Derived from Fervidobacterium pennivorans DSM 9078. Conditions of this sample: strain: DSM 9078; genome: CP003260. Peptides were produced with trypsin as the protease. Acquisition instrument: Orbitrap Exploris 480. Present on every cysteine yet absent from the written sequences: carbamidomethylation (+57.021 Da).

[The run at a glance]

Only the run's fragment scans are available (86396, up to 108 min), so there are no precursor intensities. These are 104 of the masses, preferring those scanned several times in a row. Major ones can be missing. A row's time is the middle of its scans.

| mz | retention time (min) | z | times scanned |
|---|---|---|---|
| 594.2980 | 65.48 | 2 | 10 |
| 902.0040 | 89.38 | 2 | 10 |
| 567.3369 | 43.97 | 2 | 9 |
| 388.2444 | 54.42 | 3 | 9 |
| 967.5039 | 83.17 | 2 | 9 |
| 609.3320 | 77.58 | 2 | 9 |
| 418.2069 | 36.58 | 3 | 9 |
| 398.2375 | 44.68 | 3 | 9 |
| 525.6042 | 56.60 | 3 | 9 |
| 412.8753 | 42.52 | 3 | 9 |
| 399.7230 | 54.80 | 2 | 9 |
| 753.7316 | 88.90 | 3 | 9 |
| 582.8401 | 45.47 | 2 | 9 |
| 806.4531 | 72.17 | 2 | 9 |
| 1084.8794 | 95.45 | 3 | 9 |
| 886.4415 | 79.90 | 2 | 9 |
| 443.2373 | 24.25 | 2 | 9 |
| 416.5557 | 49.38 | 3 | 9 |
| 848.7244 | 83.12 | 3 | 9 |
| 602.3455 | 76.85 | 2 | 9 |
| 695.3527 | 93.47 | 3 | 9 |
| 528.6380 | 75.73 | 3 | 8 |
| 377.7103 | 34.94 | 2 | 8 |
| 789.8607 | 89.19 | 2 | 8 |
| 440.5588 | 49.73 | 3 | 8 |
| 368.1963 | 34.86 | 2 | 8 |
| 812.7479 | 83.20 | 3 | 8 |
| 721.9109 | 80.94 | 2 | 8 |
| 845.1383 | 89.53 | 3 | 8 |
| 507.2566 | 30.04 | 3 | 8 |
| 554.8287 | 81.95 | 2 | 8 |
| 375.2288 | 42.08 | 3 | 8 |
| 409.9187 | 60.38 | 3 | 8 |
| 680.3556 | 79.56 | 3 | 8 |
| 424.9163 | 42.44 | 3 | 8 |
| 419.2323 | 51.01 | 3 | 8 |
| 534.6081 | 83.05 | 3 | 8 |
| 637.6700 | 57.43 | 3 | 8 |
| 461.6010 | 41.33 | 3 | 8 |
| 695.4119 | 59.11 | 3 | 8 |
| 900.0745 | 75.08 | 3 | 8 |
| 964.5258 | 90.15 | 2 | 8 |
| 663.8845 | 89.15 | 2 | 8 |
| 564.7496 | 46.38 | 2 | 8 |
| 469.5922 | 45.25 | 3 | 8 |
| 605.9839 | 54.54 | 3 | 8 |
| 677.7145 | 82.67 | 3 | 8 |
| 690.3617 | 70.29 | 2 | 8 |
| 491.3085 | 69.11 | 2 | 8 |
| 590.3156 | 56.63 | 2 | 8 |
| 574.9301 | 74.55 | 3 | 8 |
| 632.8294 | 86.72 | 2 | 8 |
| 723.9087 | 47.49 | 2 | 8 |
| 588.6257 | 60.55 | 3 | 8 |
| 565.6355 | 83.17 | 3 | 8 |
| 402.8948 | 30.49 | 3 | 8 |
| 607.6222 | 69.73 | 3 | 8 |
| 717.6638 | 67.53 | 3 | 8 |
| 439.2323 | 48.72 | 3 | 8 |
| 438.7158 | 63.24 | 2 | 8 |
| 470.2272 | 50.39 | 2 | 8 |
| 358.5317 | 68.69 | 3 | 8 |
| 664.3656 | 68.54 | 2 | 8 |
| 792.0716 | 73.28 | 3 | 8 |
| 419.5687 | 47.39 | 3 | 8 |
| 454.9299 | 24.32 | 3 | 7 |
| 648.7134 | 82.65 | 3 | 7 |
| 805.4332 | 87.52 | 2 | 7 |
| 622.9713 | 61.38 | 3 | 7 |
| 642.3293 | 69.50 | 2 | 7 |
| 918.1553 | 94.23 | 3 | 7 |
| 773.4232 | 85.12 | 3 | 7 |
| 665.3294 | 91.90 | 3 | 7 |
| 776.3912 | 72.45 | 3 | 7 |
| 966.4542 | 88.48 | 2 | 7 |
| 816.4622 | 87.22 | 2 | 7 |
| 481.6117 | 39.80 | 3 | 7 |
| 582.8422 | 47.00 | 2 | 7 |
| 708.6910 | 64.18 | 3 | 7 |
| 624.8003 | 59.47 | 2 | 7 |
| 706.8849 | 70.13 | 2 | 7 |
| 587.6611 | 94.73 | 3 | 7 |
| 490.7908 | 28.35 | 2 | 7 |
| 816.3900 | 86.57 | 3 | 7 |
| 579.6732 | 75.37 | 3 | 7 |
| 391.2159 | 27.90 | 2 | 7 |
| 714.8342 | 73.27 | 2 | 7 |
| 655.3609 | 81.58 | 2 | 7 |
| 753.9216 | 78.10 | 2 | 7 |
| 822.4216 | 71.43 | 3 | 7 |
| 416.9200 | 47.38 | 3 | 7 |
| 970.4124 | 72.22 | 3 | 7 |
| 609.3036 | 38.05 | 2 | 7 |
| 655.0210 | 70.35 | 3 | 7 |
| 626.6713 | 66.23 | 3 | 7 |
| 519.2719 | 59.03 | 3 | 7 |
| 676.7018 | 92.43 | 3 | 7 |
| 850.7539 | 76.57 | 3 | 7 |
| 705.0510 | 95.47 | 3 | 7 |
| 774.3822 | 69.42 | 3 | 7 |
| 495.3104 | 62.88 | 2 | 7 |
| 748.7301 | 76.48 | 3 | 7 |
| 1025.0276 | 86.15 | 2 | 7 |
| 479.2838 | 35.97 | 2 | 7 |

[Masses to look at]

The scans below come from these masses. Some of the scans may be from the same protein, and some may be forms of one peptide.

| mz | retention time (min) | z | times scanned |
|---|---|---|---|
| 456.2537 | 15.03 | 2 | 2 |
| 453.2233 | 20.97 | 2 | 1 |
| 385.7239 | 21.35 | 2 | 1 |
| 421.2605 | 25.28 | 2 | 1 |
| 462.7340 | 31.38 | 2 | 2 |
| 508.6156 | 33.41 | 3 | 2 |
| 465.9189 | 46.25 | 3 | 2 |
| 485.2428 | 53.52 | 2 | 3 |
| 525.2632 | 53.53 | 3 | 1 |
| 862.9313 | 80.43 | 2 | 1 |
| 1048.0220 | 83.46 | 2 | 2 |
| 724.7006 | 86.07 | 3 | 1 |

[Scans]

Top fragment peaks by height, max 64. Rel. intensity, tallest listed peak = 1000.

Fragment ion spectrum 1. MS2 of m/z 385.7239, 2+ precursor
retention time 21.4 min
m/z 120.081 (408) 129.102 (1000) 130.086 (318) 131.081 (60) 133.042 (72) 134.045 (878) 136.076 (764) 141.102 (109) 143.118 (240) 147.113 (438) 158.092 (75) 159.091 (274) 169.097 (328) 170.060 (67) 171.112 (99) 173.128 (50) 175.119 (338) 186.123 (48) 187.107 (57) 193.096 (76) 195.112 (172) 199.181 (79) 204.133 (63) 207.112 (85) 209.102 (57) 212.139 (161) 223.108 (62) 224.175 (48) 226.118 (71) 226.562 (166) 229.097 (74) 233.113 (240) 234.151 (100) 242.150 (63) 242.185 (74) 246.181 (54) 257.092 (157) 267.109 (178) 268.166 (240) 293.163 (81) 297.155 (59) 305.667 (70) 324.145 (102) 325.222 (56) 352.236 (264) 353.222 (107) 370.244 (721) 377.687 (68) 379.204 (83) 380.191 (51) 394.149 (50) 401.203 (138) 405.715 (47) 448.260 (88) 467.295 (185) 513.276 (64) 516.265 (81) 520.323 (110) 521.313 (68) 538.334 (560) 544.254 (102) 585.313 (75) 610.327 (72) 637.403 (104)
Possible identities:
- KLQPAVD: 95%
Fragment annotation:
ion	m/z
y1	134.045
b2-H2O	224.175
y2	233.113
b4(2+)	234.151
b2	242.185
int PAV	268.166
int QPA	297.155
b3-H2O	352.236
b3-NH3	353.222
b3	370.244
y4	401.203
b4	467.295
b5-H2O	520.323
b5	538.334
b6	637.403

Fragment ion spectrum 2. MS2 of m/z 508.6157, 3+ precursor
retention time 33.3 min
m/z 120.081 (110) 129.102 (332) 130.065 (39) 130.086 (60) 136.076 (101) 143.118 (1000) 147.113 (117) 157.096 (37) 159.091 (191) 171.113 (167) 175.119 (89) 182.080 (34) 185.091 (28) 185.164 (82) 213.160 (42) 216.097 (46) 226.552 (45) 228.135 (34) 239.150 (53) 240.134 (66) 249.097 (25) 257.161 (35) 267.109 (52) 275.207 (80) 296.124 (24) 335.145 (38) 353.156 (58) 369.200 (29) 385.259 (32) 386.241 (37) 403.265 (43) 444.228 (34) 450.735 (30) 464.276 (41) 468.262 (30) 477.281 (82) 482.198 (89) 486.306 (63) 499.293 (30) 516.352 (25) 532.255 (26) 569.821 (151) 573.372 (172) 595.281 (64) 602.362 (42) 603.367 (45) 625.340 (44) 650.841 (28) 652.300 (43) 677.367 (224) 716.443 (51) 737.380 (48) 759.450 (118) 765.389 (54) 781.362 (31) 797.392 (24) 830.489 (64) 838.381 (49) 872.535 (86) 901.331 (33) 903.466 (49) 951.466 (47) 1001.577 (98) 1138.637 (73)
Possible identities:
- GISQHELWGIQKK: 99%
Fragment annotation:
ion	m/z
y1-H2O	129.102
y1-NH3	130.086
a2	143.118
y1	147.113
imm(W)	159.091
b2	171.113
int SQ	216.097
b3-H2O	240.134
int HE-H2O	249.097
int QK	257.161
int HE	267.109
y2	275.207
int SQH-H2O	335.145
int SQH	353.156
y3-NH3	386.241
y3	403.265
int SQHE	482.198
y4	516.352
y9(2+)	569.821
y5	573.372
y10-NH3(2+)	625.340
b6	652.300
y11(2+)	677.367
y6	759.450
b7	765.389
y7	872.535
b8	951.466
y8	1001.577
y9	1138.637

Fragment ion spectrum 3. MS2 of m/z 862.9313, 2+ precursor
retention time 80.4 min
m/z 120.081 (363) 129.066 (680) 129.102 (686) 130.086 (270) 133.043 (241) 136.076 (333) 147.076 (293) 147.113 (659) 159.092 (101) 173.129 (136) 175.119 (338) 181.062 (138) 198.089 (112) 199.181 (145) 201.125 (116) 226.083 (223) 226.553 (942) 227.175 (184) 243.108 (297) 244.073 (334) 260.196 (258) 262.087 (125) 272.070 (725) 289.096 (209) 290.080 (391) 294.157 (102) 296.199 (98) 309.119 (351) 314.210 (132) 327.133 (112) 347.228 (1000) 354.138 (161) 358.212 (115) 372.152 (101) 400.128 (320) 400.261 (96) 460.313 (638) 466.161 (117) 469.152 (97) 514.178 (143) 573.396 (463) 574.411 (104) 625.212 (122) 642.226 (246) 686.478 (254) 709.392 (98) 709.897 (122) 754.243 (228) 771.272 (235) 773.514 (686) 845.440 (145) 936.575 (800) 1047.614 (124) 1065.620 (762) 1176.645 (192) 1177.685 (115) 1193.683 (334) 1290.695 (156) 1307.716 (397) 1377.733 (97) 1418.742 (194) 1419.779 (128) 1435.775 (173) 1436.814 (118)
Possible identities:
- ECQNQEYSLLLSIK: 99%
Fragment annotation:
ion	m/z
y1-H2O	129.102
y1-NH3	130.086
imm(C(cam))	133.043
imm(Y)	136.076
y1	147.113
int SL-CO	173.129
int LL-CO	199.181
int SL	201.125
int LL	227.175
int QN	243.108
y2	260.196
a2	262.087
b2-H2O	272.070
int CQ	289.096
b2	290.080
y3	347.228
int NQE-H2O	354.138
int NQE	372.152
b3-H2O	400.128
y4	460.313
y5	573.396
b5-H2O	642.226
y6	686.478
y12-H2O(2+)	709.392
y12-H2O(2+) iso1	709.897
b6-H2O	771.272
y7	773.514
y8	936.575
y9-H2O	1047.614
y9	1065.620
y10-NH3	1176.645
y10	1193.683
y11-NH3	1290.695
y11	1307.716
y12-NH3	1418.742
y12	1435.775

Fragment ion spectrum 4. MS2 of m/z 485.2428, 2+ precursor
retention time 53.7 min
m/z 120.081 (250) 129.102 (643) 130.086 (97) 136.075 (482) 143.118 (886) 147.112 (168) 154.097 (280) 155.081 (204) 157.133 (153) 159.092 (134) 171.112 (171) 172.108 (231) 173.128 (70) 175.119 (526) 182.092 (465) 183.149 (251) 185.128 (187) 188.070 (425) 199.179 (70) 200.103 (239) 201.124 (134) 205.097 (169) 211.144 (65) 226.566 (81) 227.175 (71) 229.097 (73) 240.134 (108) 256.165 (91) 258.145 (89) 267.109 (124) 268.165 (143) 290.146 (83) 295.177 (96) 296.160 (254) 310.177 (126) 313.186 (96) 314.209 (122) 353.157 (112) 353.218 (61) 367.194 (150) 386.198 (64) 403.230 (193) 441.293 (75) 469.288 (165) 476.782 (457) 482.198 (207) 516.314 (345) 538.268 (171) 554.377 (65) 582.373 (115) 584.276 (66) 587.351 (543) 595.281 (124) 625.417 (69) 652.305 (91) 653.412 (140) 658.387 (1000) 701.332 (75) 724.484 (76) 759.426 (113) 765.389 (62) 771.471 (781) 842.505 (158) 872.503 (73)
Possible identities:
- GISQHELW: 50%
Fragment annotation:
ion	m/z
a2	143.118
imm(W)	159.092
b2	171.112
y1	205.097
b3-H2O	240.134
b3	258.145
b4	386.198
y4	584.276
b6	652.305
b7	765.389

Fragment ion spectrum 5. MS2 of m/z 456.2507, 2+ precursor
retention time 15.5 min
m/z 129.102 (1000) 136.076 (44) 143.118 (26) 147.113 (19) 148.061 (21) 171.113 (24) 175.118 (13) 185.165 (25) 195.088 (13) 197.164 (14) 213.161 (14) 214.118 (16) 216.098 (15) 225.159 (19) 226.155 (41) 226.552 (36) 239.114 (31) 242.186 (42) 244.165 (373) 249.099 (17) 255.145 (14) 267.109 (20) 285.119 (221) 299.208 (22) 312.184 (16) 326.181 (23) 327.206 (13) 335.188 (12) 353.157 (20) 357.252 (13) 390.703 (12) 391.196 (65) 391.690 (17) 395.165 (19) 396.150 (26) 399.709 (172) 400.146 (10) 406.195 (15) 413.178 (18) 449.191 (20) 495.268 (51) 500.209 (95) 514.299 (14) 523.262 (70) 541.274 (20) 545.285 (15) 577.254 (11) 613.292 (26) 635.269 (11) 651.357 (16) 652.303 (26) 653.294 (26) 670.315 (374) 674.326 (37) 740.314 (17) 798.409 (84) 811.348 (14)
Possible identities:
- IKGISQHE: 99%
Fragment annotation:
ion	m/z
y1	148.061
b2-NH3	225.159
b2	242.186
y2-H2O	267.109
y2	285.119
b3	299.208
int SQH	353.157
y7-H2O(2+)	390.703
y7-NH3(2+)	391.196
y3-H2O	395.165
y3-NH3	396.150
y7(2+)	399.709
y3	413.178
y4	500.209
y5	613.292
y6-H2O	652.303
y6-NH3	653.294
y6	670.315
y7	798.409

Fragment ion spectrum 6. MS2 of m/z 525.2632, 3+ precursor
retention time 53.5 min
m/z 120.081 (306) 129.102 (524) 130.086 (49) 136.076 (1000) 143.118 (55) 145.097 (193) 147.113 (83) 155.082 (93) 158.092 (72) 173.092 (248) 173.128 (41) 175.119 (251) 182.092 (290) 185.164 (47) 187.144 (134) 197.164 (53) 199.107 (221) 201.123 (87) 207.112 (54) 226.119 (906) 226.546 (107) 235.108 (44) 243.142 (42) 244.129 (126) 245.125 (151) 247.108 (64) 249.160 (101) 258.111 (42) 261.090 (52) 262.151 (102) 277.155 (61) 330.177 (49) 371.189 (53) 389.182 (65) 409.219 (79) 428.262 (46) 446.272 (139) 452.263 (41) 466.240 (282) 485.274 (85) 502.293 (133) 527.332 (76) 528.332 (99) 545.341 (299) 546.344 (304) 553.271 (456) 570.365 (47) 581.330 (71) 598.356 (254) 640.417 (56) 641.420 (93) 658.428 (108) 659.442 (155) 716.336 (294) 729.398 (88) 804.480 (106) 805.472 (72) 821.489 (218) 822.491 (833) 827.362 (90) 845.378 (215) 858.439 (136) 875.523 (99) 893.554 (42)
Possible identities:
- KVEQLMEYSGFSR: 99%
Fragment annotation:
ion	m/z
imm(F)	120.081
imm(Y)	136.076
y1-NH3	158.092
y1	175.119
b4(2+)	243.142
y2-NH3	245.125
y2	262.151
y3	409.219
y4	466.240
b4	485.274
y5	553.271
a5	570.365
b5-NH3	581.330
b5	598.356
y6	716.336
b6	729.398
y7-H2O	827.362
y7	845.378
b7	858.439

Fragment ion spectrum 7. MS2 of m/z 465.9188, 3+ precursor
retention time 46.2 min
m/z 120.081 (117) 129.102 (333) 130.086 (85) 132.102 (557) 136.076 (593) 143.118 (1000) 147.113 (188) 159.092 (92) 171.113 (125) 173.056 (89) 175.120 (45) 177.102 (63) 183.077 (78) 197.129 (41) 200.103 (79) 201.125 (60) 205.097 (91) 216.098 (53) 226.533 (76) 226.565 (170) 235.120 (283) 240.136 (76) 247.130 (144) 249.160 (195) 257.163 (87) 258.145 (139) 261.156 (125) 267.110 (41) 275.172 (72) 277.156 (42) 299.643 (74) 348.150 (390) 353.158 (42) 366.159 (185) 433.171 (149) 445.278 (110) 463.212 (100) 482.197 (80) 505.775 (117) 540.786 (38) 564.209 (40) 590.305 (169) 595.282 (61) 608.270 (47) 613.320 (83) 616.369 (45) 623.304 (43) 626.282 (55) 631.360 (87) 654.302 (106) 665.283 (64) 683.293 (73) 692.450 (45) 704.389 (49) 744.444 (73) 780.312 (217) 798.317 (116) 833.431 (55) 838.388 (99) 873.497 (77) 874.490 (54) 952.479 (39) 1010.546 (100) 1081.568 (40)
Compared with scan 2, this peptide measures about 128.09 Da lighter. The peaks in common include scan 2's b2 and y1. Moved by the same mass: scan 2's y3 to 275.172 (y2 here), y5 to 445.278 (y4 here), y6 to 631.360 (y5 here), y7 to 744.444 (y6 here), y9 to 1010.546 (y8 here).
Possible identities:
- GISQHELWGIQK: 99%
Fragment annotation:
ion	m/z
y1-H2O	129.102
y1-NH3	130.086
a2	143.118
y1	147.113
imm(W)	159.092
b2	171.113
b3-H2O	240.136
y2-H2O	257.163
b3	258.145
y2	275.172
int SQH	353.158
y4	445.278
int SQHE	482.197
y8(2+)	505.775
y10(2+)	613.320
y5	631.360
y6	744.444
y8	1010.546

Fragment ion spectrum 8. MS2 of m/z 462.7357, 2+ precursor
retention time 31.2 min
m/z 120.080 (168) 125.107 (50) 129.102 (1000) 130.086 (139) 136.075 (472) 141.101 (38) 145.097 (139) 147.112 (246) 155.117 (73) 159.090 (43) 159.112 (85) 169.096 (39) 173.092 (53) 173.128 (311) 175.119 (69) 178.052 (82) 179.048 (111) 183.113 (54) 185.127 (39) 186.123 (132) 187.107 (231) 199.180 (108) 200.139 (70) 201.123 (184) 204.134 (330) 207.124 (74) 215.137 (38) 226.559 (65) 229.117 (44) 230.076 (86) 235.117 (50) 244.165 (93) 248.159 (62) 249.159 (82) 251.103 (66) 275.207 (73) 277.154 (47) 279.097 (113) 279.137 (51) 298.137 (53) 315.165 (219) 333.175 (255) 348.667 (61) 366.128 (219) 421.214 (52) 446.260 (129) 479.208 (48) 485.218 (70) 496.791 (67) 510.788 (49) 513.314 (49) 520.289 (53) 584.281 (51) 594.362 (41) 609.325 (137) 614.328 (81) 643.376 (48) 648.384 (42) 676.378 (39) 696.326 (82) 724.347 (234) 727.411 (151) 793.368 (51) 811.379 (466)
Possible identities:
- LSDYIEGK: 99%
Fragment annotation:
ion	m/z
y1-H2O	129.102
y1-NH3	130.086
imm(Y)	136.075
y1	147.112
a2	173.128
b2-H2O	183.113
y2-H2O	186.123
y2-NH3	187.107
b2	201.123
y2	204.134
int YI-CO	249.159
int DY-CO	251.103
int YI	277.154
int DY	279.097
b3-H2O	298.137
y3-H2O	315.165
y3	333.175
int SDY	366.128
y4	446.260
b4	479.208
y5	609.325
y6	724.347
y7-H2O	793.368
y7	811.379

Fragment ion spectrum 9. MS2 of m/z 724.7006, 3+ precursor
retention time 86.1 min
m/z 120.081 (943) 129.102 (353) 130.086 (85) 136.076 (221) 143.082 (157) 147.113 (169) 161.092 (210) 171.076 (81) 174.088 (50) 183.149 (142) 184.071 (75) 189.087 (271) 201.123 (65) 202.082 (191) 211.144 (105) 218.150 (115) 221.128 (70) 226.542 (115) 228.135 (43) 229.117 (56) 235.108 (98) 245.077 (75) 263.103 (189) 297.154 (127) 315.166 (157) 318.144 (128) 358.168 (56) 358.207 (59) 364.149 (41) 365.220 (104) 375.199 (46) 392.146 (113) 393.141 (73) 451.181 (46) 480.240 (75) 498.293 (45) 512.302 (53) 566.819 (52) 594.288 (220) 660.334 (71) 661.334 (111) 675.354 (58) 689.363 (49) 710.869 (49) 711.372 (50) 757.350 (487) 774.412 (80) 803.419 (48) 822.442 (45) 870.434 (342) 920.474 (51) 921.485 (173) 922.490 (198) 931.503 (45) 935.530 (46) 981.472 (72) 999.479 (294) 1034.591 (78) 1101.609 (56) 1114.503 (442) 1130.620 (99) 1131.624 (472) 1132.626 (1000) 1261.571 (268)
Possible identities:
- KMDDFASYLGLKDVEELAK: 90%
Fragment annotation:
ion	m/z
imm(F)	120.081
y1-H2O	129.102
y1-NH3	130.086
imm(Y)	136.076
y1	147.113
y2-NH3	201.123
y2	218.150
y7	803.419
y8	931.503
y10	1101.609
Likely also present: STFDELYNDFAK (2+), giving b2 189.087, y3 365.220, b4 451.181, y5 594.288, y6 757.350, y7 870.434, y8 999.479, y9 1114.503, y10 1261.571

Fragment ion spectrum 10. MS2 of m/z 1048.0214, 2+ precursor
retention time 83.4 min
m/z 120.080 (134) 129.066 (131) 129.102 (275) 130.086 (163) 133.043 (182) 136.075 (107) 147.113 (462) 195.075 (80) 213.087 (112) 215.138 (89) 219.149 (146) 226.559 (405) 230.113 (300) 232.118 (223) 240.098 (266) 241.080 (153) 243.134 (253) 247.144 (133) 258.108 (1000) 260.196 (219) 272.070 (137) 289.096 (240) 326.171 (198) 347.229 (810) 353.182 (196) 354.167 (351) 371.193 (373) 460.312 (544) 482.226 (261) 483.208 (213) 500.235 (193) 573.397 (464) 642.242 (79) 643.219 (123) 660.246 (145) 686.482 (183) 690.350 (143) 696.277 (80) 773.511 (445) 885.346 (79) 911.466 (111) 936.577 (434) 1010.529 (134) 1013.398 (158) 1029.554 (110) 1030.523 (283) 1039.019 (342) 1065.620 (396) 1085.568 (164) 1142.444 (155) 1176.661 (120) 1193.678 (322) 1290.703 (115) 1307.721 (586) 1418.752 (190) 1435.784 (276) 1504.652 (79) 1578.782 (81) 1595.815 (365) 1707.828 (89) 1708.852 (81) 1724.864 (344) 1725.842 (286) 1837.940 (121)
Relative to scan 3, this peptide measures about 370.18 Da heavier. Shared peaks include scan 3's y5, y6, y7, y8, y9, y10, y11 and y12.
Possible identities:
- QEIECQNQEYSLLLSIK: 99%
Fragment annotation:
ion	m/z
y1-H2O	129.102
y1-NH3	130.086
imm(C(cam))	133.043
imm(Y)	136.075
y1	147.113
int EI-CO	215.138
a2	230.113
b2-H2O	240.098
b2-NH3	241.080
int EI	243.134
b2	258.108
y2	260.196
int CQ	289.096
y3	347.229
b3-H2O	353.182
b3-NH3	354.167
b3	371.193
y4	460.312
b4-H2O	482.226
b4-NH3	483.208
b4	500.235
y5	573.397
y6	686.482
y7	773.511
b7-NH3	885.346
y8	936.577
b8-NH3	1013.398
p-H2O(2+)	1039.019
y9	1065.620
b9-NH3	1142.444
y10-NH3	1176.661
y10	1193.678
y11-NH3	1290.703
y11	1307.721
y12-NH3	1418.752
y12	1435.784
b12-H2O	1504.652
y13-NH3	1578.782
y13	1595.815
y14-NH3	1707.828
y14	1724.864
y15	1837.940

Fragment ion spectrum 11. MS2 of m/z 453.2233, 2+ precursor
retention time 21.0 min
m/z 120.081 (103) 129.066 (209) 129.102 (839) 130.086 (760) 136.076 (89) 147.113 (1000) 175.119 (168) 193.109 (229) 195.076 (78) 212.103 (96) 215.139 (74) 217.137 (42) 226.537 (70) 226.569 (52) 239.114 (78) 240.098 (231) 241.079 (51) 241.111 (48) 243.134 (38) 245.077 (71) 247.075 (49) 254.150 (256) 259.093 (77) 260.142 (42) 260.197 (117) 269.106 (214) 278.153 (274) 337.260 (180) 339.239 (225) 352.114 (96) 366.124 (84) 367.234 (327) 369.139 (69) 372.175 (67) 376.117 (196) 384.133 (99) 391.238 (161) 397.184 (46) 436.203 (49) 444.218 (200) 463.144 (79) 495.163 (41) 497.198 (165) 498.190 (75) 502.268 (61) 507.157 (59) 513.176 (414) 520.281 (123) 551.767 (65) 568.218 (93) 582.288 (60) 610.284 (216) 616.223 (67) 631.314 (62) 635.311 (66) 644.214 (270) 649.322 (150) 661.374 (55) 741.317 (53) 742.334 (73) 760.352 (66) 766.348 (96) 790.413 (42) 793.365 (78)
Possible identities:
- QQEELMK: 99%
Fragment annotation:
ion	m/z
y1-H2O	129.102
y1-NH3	130.086
y1	147.113
b2-H2O	239.114
b2-NH3	240.098
y2-H2O	260.142
y2	278.153
b3-NH3	369.139
int EEL	372.175
y3	391.238
p-H2O(2+)	444.218
b4-H2O	497.198
y4-H2O	502.268
y4	520.281
b5-H2O	610.284
y5-H2O	631.314
y5	649.322
b6-H2O	741.317
y6-NH3	760.352
Likely also present: HMDEMIK (2+), giving y2 260.197, b2 269.106, b3 384.133, b4 513.176, y5 635.311, b5 644.214, y6 766.348

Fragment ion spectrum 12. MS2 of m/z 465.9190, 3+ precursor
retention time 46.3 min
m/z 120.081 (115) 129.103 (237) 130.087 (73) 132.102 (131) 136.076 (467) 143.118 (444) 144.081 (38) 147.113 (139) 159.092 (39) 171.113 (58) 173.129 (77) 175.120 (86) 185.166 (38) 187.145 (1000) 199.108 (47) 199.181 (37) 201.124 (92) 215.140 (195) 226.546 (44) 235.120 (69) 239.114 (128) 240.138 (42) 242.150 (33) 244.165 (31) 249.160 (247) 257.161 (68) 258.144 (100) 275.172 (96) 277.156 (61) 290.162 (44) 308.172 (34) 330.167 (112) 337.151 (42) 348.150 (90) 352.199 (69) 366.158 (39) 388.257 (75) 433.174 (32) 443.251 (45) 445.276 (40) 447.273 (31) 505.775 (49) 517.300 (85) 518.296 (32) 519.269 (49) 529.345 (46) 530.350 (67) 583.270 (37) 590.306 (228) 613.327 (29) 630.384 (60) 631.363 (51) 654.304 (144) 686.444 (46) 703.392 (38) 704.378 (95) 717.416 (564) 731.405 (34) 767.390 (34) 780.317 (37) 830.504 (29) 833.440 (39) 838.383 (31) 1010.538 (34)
The same precursor as scan 7 and at about the same time. Recurring here: scan 7's b3, y1, y2, y4, y5, y8, y8(2+) and y10(2+).
Possible identities:
- GISQHELWGIQK: 99%
Fragment annotation:
ion	m/z
y1-H2O	129.103
y1-NH3	130.087
a2	143.118
y1	147.113
imm(W)	159.092
b2	171.113
b3-H2O	240.138
y2-H2O	257.161
b3	258.144
y2	275.172
y3	388.257
y4	445.276
y8(2+)	505.775
y10(2+)	613.327
y5	631.363
y8	1010.538

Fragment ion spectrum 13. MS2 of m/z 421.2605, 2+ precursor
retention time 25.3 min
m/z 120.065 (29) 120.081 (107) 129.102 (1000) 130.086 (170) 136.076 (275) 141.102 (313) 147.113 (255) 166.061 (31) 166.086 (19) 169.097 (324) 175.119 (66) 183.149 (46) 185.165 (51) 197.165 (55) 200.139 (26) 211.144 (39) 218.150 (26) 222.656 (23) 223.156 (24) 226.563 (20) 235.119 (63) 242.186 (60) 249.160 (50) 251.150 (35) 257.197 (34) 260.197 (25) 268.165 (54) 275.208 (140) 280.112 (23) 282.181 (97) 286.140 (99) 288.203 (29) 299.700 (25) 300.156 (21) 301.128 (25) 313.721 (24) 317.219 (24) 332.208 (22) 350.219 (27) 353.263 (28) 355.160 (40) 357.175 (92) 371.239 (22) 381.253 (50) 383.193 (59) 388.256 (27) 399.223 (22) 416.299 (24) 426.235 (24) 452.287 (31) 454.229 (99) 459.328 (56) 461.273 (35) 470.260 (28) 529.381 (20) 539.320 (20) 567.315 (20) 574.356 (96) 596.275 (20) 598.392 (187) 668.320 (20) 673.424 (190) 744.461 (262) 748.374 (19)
Possible identities:
- PAVDAIKK: 99%
Fragment annotation:
ion	m/z
y1-H2O	129.102
y1-NH3	130.086
a2	141.102
y1	147.113
b2	169.097
y2-H2O	257.197
b3	268.165
y2	275.208
int AVD	286.140
int DAI	300.156
int AVDA	357.175
b4	383.193
int VDAI	399.223
a5	426.235
b5	454.229
y4	459.328
a6	539.320
b6	567.315
y5	574.356
y6	673.424
y7	744.461

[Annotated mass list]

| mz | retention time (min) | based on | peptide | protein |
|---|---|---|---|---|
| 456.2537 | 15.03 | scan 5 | IKGISQHE | yidC |
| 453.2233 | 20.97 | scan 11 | QQEELMK | yidC |
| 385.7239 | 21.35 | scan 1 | KLQPAVD | yidC |
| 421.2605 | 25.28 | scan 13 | PAVDAIKK | yidC |
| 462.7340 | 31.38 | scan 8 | LSDYIEGK | Alcohol dehydrogenase, class IV (H9UCS9) |
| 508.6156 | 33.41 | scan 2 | GISQHELWGIQKK | yidC |
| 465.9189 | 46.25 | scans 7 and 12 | GISQHELWGIQK | yidC |
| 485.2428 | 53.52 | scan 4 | GISQHELW (only a guess) | yidC, if the peptide is right |
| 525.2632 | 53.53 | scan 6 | KVEQLMEYSGFSR | Alcohol dehydrogenase, class IV (H9UCS9) |
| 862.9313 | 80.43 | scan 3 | ECQNQEYSLLLSIK | KRT9 of Homo sapiens (or a close relative), a contaminant |
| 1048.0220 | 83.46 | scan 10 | QEIECQNQEYSLLLSIK | KRT9 of Homo sapiens (or a close relative), a contaminant |
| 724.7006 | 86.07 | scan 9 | KMDDFASYLGLKDVEELAK | Alcohol dehydrogenase, class IV (H9UCS9) |

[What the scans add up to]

- Scans 1, 2, 5, 7, 11, 12 and 13: 6 peptides of Membrane protein insertase YidC (yidC, H9UCU1). These scans cover residues 281-291, 299-305 and 432-446 of its 448 residues. Scan 4 may belong here too.
- Scans 3 and 10: 2 peptides of Keratin, type I cytoskeletal 9 (KRT9, P35527, Homo sapiens), a common contaminant. These scans cover residues 428-444 of its 623 residues.
- Scans 6, 8 and 9: 3 peptides of Alcohol dehydrogenase, class IV (Ferpe_1234, H9UCS9). These scans cover residues 118-125 and 296-327 of its 372 residues.